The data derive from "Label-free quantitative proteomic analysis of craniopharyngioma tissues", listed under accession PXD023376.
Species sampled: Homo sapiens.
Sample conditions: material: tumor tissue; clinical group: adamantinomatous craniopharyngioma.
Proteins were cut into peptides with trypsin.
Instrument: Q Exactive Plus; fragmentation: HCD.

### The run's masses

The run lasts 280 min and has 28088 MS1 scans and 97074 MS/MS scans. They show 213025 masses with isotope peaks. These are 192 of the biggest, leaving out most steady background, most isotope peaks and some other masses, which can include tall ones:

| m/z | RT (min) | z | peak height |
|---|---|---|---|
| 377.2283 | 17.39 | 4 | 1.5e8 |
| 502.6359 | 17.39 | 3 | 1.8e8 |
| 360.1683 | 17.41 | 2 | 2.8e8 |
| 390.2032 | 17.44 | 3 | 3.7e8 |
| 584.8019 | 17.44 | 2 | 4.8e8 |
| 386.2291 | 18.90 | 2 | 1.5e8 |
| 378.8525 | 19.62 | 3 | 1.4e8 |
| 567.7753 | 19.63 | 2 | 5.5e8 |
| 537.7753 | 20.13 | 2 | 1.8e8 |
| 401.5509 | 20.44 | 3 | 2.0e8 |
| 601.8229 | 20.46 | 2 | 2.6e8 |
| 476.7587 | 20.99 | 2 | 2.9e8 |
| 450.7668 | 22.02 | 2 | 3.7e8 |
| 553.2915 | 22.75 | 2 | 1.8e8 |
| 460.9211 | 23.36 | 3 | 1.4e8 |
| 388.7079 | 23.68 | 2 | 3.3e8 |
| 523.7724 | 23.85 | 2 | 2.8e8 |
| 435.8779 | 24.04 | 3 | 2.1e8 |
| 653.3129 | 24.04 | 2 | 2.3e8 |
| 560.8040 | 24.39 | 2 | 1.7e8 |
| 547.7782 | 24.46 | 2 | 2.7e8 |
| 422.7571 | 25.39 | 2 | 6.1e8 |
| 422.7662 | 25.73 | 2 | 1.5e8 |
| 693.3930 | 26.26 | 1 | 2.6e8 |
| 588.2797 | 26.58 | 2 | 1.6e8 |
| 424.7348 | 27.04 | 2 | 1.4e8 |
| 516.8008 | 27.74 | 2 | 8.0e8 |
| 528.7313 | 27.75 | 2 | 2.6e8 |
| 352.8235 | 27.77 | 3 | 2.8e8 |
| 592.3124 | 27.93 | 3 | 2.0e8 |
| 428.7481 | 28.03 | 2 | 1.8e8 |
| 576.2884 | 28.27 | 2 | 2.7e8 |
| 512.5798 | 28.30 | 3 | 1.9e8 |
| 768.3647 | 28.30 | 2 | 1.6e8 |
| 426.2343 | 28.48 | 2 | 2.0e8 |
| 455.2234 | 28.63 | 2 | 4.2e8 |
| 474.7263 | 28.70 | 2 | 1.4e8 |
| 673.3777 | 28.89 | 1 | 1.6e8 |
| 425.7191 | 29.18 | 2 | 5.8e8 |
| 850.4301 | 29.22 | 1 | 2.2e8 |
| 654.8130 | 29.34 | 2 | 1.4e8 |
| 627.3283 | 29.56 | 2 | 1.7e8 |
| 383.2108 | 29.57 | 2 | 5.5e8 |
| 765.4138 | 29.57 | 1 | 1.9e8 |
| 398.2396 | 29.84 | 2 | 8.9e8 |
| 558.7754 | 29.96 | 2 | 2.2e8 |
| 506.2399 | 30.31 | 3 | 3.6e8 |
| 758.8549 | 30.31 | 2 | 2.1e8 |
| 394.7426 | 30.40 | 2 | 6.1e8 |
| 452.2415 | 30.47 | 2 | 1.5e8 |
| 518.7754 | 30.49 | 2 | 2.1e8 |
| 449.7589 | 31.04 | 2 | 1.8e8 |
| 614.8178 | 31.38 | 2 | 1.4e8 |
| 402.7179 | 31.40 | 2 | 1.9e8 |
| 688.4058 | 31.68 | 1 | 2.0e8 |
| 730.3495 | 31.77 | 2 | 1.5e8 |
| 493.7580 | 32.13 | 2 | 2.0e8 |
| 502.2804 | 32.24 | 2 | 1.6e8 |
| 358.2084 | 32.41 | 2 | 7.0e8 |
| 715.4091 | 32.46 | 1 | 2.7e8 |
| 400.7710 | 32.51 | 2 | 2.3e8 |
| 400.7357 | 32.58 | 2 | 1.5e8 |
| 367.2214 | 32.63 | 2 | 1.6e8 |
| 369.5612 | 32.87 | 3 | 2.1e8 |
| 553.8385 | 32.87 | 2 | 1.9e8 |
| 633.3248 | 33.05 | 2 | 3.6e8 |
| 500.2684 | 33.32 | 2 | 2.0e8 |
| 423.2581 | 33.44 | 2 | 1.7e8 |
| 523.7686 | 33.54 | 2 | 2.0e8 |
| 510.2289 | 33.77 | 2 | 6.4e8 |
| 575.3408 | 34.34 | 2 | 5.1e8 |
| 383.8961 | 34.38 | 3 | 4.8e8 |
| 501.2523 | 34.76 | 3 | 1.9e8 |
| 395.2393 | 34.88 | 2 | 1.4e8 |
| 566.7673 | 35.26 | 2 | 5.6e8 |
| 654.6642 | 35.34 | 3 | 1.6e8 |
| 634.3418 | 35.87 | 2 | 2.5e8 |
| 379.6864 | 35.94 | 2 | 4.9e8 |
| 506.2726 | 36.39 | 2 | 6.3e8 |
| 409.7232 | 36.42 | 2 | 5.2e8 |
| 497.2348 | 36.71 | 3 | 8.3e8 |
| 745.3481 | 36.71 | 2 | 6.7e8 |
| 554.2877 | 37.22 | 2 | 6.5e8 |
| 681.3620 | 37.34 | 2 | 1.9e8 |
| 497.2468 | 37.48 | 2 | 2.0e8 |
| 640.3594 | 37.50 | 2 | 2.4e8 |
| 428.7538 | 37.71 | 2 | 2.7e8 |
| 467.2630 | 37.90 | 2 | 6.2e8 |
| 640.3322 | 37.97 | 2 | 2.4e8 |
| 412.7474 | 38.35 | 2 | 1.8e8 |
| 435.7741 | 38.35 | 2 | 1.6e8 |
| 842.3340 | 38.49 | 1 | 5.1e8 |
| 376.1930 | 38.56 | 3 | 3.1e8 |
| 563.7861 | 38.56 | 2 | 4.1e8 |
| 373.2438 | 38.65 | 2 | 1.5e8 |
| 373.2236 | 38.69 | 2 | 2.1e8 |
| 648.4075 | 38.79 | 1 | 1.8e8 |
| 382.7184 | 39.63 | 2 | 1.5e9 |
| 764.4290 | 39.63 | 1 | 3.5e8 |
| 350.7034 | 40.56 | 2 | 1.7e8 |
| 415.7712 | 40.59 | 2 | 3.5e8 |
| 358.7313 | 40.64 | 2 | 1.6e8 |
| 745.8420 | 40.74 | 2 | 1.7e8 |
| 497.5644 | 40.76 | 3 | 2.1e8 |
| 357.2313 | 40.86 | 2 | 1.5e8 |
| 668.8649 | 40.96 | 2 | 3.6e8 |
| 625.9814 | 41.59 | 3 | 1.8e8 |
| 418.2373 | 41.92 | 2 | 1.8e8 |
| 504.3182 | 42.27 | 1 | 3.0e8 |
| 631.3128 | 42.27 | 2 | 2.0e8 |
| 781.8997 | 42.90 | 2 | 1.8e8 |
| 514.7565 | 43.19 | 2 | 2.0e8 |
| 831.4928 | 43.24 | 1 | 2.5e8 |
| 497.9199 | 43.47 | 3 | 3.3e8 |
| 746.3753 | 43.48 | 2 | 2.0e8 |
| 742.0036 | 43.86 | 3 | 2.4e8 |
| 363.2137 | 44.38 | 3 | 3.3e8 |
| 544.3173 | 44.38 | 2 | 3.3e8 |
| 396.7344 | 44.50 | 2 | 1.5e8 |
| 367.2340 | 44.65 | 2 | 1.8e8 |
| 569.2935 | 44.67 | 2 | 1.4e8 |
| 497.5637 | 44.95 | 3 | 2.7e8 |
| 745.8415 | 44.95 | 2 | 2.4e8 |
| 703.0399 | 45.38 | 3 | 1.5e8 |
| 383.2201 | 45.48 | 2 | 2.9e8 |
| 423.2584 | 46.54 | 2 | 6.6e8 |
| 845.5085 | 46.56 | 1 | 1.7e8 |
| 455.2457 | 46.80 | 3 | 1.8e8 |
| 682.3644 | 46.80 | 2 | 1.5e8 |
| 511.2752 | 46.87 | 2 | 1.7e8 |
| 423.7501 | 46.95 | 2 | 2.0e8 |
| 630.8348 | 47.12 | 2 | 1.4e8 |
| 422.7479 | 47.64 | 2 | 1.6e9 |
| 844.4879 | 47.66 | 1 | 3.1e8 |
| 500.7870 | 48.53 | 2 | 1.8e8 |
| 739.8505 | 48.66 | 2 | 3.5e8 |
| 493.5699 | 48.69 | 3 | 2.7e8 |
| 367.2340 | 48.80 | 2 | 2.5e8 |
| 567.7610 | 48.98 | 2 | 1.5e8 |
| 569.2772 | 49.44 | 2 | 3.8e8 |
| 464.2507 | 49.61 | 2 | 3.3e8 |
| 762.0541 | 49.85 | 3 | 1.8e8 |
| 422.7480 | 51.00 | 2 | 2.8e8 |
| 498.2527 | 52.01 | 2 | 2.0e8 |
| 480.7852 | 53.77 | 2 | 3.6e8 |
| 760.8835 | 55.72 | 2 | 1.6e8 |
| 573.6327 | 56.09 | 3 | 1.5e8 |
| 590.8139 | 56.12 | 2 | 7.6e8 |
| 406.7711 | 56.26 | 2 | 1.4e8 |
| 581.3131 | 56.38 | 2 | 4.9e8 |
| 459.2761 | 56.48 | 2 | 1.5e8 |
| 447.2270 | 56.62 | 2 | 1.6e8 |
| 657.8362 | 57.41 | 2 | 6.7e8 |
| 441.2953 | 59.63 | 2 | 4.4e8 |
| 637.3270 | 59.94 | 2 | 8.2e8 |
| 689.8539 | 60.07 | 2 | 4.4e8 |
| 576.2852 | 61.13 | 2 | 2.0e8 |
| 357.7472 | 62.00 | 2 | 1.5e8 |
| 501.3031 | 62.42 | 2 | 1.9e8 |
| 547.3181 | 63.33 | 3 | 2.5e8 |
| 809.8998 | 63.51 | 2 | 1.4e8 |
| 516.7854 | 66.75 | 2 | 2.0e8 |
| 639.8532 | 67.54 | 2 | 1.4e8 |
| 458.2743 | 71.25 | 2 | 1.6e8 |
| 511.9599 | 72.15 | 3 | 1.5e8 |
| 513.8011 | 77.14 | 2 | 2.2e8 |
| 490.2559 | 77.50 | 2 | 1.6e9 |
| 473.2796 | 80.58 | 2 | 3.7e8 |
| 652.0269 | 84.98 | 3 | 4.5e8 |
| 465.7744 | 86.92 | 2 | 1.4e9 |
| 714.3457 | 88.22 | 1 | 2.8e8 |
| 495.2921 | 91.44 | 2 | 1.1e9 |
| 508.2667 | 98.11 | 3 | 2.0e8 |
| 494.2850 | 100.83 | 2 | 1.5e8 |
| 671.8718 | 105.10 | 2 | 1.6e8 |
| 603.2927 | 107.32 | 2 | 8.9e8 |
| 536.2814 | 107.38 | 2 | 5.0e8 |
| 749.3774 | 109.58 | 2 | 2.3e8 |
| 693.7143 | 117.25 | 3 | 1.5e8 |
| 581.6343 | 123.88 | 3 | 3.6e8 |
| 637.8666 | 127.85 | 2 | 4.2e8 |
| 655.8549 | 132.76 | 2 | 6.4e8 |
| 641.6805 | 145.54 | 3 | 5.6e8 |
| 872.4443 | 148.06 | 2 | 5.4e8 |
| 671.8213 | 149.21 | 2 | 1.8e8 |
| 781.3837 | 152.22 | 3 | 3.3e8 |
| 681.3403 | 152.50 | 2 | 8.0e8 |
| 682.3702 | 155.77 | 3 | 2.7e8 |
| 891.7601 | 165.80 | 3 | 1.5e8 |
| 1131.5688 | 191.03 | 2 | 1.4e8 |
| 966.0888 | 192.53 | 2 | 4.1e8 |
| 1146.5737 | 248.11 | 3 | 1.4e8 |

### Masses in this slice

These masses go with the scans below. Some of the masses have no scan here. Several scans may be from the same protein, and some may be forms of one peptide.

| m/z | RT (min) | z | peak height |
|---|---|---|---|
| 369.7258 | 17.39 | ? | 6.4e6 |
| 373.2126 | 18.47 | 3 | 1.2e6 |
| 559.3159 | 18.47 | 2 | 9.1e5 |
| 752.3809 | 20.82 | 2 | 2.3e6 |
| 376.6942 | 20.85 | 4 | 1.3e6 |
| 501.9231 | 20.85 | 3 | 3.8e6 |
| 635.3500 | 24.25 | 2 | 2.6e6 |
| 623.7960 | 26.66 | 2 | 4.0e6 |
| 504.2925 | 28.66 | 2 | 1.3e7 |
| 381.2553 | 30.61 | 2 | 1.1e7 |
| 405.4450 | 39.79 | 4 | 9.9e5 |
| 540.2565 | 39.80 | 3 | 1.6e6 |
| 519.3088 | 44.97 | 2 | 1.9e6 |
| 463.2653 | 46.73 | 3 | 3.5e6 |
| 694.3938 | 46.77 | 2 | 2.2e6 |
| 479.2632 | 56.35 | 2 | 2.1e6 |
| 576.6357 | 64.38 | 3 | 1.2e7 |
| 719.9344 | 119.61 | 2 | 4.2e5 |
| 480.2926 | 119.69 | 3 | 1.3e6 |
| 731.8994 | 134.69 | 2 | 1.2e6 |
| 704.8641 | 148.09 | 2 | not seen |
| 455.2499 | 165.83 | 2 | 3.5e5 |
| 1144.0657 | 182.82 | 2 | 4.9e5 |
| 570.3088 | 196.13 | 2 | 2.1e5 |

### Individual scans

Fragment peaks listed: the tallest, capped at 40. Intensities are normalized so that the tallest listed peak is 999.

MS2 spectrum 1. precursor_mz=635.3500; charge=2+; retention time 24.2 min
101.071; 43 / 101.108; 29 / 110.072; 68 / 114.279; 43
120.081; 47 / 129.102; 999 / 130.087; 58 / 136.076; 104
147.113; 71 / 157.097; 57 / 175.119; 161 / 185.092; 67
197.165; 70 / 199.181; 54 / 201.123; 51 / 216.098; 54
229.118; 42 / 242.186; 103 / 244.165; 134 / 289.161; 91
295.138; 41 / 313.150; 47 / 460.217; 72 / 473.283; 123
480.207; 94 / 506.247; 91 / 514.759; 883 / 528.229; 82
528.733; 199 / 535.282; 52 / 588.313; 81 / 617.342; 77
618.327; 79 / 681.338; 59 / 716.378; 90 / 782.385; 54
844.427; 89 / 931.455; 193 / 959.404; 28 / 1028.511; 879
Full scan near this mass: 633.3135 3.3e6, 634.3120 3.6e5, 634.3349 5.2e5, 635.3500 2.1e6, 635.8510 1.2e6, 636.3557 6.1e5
Ions assigned:
ion	m/z
Q immonium	101.07
a1	101.11
int PS-CO	157.10
y1	175.12
int PS	185.09
int SQ	216.10
b2	242.19
y3	289.16
int PSQ-H2O	295.14
int PSQ	313.15
y5	473.28
y10-NH3++	506.25
y10++	514.76
y6	588.31
y8	844.43
y9	931.46
y10	1028.51
Match: KIPSQQDALGGR [0.99]
Protein: Laminin subunit alpha-1 (LAMA1, P25391)

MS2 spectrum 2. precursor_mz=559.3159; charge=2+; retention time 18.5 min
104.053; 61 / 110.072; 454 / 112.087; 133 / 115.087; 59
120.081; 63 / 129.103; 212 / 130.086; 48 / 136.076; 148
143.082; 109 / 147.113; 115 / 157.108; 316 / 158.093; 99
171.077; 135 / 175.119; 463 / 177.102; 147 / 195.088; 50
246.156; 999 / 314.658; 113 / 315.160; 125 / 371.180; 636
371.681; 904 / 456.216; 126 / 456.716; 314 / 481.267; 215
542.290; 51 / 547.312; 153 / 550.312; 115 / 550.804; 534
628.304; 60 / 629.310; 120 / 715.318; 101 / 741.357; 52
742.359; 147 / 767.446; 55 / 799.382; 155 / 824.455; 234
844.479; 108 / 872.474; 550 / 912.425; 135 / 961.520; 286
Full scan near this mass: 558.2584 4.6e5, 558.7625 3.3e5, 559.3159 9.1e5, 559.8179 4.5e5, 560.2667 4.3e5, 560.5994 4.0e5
Ions assigned:
ion	m/z
H immonium	110.07
R-NH3 immonium	112.09
y1-H2O	157.11
y1-NH3	158.09
y1	175.12
int HG	195.09
y2	246.16
y9++	481.27
b5	547.31
precursor-H2O++	550.31
precursor-NH3++	550.80
y7	767.45
y8	824.46
a8	844.48
b8	872.47
y9	961.52
Match: RHGPVPVEAR [0.99]
Protein: Tenascin-X (TNXB, P22105)

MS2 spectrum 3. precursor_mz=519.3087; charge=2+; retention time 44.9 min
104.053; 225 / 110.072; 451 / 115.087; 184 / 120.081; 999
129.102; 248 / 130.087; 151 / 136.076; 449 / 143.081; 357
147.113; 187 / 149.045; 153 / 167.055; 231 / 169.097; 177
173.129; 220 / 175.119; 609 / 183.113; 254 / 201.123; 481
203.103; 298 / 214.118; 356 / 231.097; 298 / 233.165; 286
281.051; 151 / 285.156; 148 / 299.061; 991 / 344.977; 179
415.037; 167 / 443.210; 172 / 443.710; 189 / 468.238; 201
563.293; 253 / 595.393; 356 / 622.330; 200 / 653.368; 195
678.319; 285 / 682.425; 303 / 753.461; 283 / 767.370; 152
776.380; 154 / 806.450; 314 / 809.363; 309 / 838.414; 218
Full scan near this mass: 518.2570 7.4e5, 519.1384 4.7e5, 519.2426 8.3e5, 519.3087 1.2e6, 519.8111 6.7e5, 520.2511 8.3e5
Ions assigned:
ion	m/z
a2	115.09
b2	143.08
y1	175.12
b3	214.12
b4	285.16
b8	653.37
y7	753.46
Match: AAAASPAILPR [0.95]
Protein: UL16-binding protein 3 (ULBP3, Q9BZM4)

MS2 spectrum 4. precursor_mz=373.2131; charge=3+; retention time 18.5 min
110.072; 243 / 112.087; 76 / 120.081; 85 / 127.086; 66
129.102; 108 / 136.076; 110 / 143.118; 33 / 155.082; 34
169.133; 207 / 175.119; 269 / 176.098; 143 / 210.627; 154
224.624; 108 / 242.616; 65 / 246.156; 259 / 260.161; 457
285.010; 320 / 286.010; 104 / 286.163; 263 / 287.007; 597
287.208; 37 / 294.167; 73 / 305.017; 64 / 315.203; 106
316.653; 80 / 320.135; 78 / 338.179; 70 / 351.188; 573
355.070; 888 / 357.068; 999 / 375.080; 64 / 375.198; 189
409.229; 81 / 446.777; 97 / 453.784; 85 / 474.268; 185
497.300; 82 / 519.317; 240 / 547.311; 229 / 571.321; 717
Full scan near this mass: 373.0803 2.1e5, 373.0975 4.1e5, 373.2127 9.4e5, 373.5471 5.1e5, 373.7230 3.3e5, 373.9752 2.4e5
Same neutral mass as scan 2, at another charge and at about the same time. Recurring here: that scan's b5, y1 and y2.
Ions assigned:
ion	m/z
H immonium	110.07
R-NH3 immonium	112.09
y1	175.12
b3++	176.10
b4++	224.62
y2	246.16
y5++	286.16
b2	294.17
b3	351.19
y3	375.20
y4	474.27
a5	519.32
b5	547.31
y5	571.32
Match: RHGPVPVEAR [0.99]
Protein: Tenascin-X (TNXB, P22105)

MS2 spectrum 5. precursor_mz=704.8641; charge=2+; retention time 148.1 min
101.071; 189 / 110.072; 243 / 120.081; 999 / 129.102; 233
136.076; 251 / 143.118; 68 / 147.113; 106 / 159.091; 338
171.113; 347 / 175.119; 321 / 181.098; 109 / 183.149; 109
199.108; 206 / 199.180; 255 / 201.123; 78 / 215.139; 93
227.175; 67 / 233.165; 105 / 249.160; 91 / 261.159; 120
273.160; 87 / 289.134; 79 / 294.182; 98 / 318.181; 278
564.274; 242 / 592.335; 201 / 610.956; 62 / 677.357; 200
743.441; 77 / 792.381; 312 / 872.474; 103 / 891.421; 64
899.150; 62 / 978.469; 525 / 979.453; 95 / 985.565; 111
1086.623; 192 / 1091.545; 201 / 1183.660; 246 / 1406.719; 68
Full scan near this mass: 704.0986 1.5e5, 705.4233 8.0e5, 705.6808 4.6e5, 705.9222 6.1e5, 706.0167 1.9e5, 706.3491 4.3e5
Ions assigned:
ion	m/z
F immonium	120.08
a2	143.12
W immonium	159.09
b2	171.11
y1	175.12
int FL-CO	233.17
int FL	261.16
b3	318.18
y6	564.27
y7	677.36
y8	792.38
y9	978.47
y10	1091.55
Match: VAFLWDLGSGSTR [0.99]
Protein: Laminin subunit alpha-1 (LAMA1, P25391)

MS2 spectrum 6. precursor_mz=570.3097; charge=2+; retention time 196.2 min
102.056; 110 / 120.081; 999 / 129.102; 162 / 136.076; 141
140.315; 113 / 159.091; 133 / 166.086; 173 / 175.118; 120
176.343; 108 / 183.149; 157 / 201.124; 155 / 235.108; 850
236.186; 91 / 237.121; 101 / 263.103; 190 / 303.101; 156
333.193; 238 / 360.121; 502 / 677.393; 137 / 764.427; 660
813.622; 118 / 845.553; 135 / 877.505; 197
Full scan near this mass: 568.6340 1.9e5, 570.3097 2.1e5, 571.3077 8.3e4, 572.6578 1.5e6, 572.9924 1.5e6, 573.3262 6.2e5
Ions assigned:
ion	m/z
E immonium	102.06
F immonium	120.08
y1	175.12
int LS	201.12
a2	235.11
b2	263.10
y5	677.39
y6	764.43
y7	877.51
Match: DFLSIELFR [0.99]
Protein: Laminin subunit alpha-1 (LAMA1, P25391)

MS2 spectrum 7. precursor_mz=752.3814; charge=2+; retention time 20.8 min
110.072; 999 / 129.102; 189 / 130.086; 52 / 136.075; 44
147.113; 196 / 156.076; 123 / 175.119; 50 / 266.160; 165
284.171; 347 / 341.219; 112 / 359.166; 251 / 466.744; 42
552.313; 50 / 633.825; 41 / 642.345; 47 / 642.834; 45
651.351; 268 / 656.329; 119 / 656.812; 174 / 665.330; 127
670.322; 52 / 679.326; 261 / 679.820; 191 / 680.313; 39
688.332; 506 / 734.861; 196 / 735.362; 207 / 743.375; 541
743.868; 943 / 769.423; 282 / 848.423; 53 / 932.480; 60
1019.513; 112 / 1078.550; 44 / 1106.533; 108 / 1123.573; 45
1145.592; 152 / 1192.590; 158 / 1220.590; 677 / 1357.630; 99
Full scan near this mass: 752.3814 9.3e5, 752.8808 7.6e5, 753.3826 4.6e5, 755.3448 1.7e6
Ions assigned:
ion	m/z
H immonium	110.07
y1-H2O	129.10
y1-NH3	130.09
Y immonium	136.08
y1	147.11
y2-H2O	266.16
y2	284.17
b3	359.17
b8++	466.74
y11-H2O++	642.35
y11-NH3++	642.83
y11++	651.35
b6	656.33
b12-H2O++	670.32
b12++	679.33
precursor-H2O++	743.38
precursor-NH3++	743.87
b7	769.42
y7	848.42
b8	932.48
b9	1019.51
y10	1145.59
a11	1192.59
b11	1220.59
Match: SDRPTVIYSSNHK [0.99]
Protein: DNA damage-binding protein 1 (DDB1, Q16531)

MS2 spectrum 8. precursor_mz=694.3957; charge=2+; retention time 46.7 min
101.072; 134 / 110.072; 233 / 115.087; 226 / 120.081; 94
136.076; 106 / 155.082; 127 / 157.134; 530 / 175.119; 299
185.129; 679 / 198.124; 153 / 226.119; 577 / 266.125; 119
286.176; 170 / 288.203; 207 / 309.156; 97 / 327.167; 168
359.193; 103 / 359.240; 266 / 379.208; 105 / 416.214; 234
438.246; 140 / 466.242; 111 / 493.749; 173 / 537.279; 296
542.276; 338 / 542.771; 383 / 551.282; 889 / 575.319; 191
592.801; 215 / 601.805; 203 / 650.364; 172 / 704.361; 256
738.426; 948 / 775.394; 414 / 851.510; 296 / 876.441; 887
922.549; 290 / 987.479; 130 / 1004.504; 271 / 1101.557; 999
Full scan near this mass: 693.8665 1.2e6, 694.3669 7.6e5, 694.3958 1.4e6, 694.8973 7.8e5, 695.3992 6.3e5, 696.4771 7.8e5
Ions assigned:
ion	m/z
H immonium	110.07
y1	175.12
int APG	226.12
int GHA	266.13
int ALGH	379.21
a5	438.25
b5	466.24
b6	537.28
b7	650.36
y8	738.43
y9	851.51
y10	922.55
Match: SALGHALPVAAPGAR [0.90]
Protein: Retbindin (RTBDN, Q9BSG5)

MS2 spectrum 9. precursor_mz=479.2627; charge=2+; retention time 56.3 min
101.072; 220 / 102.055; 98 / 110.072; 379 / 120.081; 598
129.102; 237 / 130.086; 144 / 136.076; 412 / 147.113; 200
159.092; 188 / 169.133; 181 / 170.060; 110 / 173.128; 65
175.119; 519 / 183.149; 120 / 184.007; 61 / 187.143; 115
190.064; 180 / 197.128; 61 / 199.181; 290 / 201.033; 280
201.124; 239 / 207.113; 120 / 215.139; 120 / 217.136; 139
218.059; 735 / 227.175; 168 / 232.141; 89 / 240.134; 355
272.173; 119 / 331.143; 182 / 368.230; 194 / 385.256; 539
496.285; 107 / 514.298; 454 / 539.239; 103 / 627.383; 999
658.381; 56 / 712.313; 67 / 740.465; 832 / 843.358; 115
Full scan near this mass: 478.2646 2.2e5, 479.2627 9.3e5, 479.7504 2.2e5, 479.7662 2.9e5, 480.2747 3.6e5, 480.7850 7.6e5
Ions assigned:
ion	m/z
E immonium	102.06
y1	175.12
a2	190.06
int LL-CO	199.18
b2	218.06
int LL	227.18
b3	331.14
y3-NH3	368.23
y3	385.26
y4-H2O	496.29
y4	514.30
y5	627.38
y6	740.47
Match: GC[Carbamidomethyl]LLEPIR [0.99]
Protein: Laminin subunit alpha-1 (LAMA1, P25391)

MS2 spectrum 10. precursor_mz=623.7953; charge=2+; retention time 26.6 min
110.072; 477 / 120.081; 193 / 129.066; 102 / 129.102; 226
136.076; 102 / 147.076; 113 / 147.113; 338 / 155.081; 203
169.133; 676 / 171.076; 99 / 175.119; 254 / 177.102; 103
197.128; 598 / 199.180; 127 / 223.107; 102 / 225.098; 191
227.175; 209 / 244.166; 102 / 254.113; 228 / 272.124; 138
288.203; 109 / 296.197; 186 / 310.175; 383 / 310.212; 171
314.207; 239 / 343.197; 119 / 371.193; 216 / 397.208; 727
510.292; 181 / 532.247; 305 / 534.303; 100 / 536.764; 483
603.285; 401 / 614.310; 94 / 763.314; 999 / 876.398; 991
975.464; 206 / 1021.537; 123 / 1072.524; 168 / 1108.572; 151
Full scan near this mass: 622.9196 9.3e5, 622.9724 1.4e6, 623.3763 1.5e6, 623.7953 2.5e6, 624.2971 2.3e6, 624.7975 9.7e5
Ions assigned:
ion	m/z
a2	147.08
y1	175.12
b3-H2O	254.11
b3	272.12
a4	343.20
b4	371.19
y10++	536.76
y8	876.40
y9	975.46
y10	1072.52
Match: SSPVQQGPGM[Oxidation]SR [0.90]
Protein: FERM and PDZ domain-containing protein 3 (FRMPD3, Q5JV73)

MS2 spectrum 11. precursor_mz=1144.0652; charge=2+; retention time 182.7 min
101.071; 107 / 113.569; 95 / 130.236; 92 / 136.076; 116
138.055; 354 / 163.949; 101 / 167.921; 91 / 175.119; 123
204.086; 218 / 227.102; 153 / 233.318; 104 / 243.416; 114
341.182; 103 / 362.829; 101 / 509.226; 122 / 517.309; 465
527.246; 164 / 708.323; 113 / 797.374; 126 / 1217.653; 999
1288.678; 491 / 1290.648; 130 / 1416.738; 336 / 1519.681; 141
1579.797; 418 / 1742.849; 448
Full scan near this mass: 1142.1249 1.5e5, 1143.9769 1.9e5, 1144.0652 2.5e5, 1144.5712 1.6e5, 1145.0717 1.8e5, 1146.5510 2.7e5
Ions assigned:
ion	m/z
Q immonium	101.07
Y immonium	136.08
y1	175.12
y5	517.31
b6-H2O	527.25
b7	708.32
y11	1217.65
y12	1288.68
y13	1416.74
y14	1579.80
y15	1742.85
Match: GTTEGVYYQAPDFLLDAATVR [0.90]
Protein: Laminin subunit alpha-1 (LAMA1, P25391)

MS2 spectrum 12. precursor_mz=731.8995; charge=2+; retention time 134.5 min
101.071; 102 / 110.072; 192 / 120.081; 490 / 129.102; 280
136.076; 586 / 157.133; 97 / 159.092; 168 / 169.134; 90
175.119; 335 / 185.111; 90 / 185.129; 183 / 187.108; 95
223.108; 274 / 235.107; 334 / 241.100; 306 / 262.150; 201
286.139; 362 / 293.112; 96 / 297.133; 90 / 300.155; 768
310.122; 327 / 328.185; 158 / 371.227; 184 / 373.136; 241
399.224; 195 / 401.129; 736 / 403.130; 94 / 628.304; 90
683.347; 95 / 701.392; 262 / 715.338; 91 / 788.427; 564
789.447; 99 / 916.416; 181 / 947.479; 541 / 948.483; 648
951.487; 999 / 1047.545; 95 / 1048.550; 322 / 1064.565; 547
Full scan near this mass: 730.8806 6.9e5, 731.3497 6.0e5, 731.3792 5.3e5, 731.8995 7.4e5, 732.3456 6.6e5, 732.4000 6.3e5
Ions assigned:
ion	m/z
Y immonium	136.08
a2	157.13
y1	175.12
b2	185.13
int ADV	286.14
b3	300.16
int DVL	328.19
a4	371.23
b4	399.22
y6	701.39
y7	788.43
y8	951.49
y9-NH3	1047.55
y9	1064.57
Match: LADVLYSGLENIR [0.99]
Protein: Laminin subunit alpha-1 (LAMA1, P25391)

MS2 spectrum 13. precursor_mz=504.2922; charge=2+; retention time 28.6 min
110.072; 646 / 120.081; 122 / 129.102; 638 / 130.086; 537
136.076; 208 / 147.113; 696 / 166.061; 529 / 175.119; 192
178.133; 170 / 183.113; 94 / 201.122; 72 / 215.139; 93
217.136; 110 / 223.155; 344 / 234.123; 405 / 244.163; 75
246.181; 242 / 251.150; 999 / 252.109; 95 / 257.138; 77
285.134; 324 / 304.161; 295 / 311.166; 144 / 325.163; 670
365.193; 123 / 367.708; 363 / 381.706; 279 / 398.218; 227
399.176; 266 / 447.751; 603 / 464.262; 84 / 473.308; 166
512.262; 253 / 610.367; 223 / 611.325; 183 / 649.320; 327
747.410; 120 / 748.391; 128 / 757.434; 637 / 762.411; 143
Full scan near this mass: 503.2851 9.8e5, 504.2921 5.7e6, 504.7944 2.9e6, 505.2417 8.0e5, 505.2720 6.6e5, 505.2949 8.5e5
Ions assigned:
ion	m/z
H immonium	110.07
F immonium	120.08
y1-H2O	129.10
y1-NH3	130.09
y1	147.11
a2	223.16
y2	246.18
b2	251.15
int HN	252.11
int HF-CO	257.14
int HF	285.13
b5++	325.16
int HNL	365.19
b6++	381.71
b3	398.22
int FHN	399.18
y7++	447.75
int HNLV	464.26
y4	473.31
int FHNL	512.26
y5	610.37
b5	649.32
y6	757.43
b6	762.41
Match: LHFHNLVK [0.99]
Protein: Nucleolar protein 56 (NOP56, O00567)

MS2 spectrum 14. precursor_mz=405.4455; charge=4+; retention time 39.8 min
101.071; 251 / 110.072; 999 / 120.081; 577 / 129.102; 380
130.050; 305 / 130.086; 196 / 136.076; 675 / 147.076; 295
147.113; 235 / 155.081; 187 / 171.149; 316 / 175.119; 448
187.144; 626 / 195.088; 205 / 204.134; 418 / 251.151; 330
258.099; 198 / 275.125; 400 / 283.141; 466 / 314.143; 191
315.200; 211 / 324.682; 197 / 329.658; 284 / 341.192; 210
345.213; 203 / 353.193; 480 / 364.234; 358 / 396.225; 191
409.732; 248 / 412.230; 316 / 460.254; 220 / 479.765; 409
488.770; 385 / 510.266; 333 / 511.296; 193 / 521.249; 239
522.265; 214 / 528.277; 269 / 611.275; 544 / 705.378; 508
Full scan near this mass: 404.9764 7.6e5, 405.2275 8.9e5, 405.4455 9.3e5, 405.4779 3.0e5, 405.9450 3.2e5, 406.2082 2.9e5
Ions assigned:
ion	m/z
Q immonium	101.07
H immonium	110.07
y1	175.12
b2	275.13
y5++	329.66
y4	521.25
Match: HHIDDLVMHMSQR [0.90]
Protein: Laminin subunit alpha-1 (LAMA1, P25391)
Another precursor seems to contribute: QATINIGTIGHVAHGK [z=4] - y1 147.11, y2 204.13, y3 341.19, y4 412.23, y5 511.30, b5 528.28, y7 705.38

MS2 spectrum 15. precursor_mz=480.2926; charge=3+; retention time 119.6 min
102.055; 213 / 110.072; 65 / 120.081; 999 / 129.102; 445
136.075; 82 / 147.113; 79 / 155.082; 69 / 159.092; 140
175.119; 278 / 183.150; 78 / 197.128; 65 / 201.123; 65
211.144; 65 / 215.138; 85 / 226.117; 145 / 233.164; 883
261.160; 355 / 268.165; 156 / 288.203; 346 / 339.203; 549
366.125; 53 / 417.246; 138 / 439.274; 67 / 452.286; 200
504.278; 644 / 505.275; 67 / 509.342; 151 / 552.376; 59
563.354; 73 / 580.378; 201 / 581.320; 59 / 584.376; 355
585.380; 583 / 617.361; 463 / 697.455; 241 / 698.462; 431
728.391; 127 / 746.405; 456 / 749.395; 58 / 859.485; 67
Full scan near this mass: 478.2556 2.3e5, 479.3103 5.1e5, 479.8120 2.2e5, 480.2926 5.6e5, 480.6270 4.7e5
Ions assigned:
ion	m/z
E immonium	102.06
y1	175.12
int LPG	268.17
y2	288.20
int PGIA	339.20
y3	417.25
int PGIAL	452.29
y4	504.28
b5	509.34
b6-NH3	563.35
b6	580.38
y5	617.36
y6-H2O	728.39
y6	746.41
y7	859.49
Match: KLPGIALELSELR [0.99]
Protein: Laminin subunit alpha-1 (LAMA1, P25391)

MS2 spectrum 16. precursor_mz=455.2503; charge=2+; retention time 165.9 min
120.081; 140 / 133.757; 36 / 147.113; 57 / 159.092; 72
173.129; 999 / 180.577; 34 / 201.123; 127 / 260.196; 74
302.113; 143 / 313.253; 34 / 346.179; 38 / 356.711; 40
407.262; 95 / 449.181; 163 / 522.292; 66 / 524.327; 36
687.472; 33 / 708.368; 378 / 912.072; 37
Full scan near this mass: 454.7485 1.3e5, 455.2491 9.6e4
Ions assigned:
ion	m/z
F immonium	120.08
y1	147.11
W immonium	159.09
a2	173.13
b2	201.12
y2	260.20
int WD	302.11
y5-NH3++	346.18
y3	407.26
int WDF	449.18
y4	522.29
y5	708.37
Match: SLWDFLK with an M+1 precursor [0.90]

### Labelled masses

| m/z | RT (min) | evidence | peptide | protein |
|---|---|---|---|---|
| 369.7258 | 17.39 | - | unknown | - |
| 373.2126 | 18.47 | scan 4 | RHGPVPVEAR | TNXB |
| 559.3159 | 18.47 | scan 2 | RHGPVPVEAR | TNXB |
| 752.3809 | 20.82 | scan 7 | SDRPTVIYSSNHK | DDB1 |
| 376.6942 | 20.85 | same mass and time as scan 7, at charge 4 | SDRPTVIYSSNHK | DDB1 |
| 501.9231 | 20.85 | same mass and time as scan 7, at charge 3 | SDRPTVIYSSNHK | DDB1 |
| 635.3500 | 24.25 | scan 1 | KIPSQQDALGGR | LAMA1 |
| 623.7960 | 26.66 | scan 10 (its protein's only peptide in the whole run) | SSPVQQGPGM[Oxidation]SR | FRMPD3 (rests on one peptide) |
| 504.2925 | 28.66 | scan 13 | LHFHNLVK | NOP56 |
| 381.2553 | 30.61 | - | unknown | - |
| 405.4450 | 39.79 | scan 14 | HHIDDLVMHMSQR | LAMA1 |
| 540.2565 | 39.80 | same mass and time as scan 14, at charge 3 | HHIDDLVMHMSQR | LAMA1 |
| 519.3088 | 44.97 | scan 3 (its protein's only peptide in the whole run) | AAAASPAILPR | ULBP3 (rests on one peptide) |
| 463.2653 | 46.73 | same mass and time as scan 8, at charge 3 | SALGHALPVAAPGAR | RTBDN |
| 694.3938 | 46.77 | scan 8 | SALGHALPVAAPGAR | RTBDN |
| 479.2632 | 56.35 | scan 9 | GC[Carbamidomethyl]LLEPIR | LAMA1 |
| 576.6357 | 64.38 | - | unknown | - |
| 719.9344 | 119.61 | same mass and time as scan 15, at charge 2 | KLPGIALELSELR | LAMA1 |
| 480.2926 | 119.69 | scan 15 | KLPGIALELSELR | LAMA1 |
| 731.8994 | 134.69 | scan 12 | LADVLYSGLENIR | LAMA1 |
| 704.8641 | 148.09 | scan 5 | VAFLWDLGSGSTR | LAMA1 |
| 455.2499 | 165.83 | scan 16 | SLWDFLK with an M+1 precursor | - |
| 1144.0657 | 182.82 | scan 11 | GTTEGVYYQAPDFLLDAATVR | LAMA1 |
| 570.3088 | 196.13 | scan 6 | DFLSIELFR | LAMA1 |

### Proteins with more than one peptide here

- Scans 1, 5, 6, 9, 11, 12, 14 and 15: 8 peptides of Laminin subunit alpha-1 (LAMA1, P25391). These scans cover residues 538-549, 1189-1209, 1850-1862, 1881-1893, 1961-1973, 2176-2188, 2352-2360 and 2480-2487 of its 3075 residues.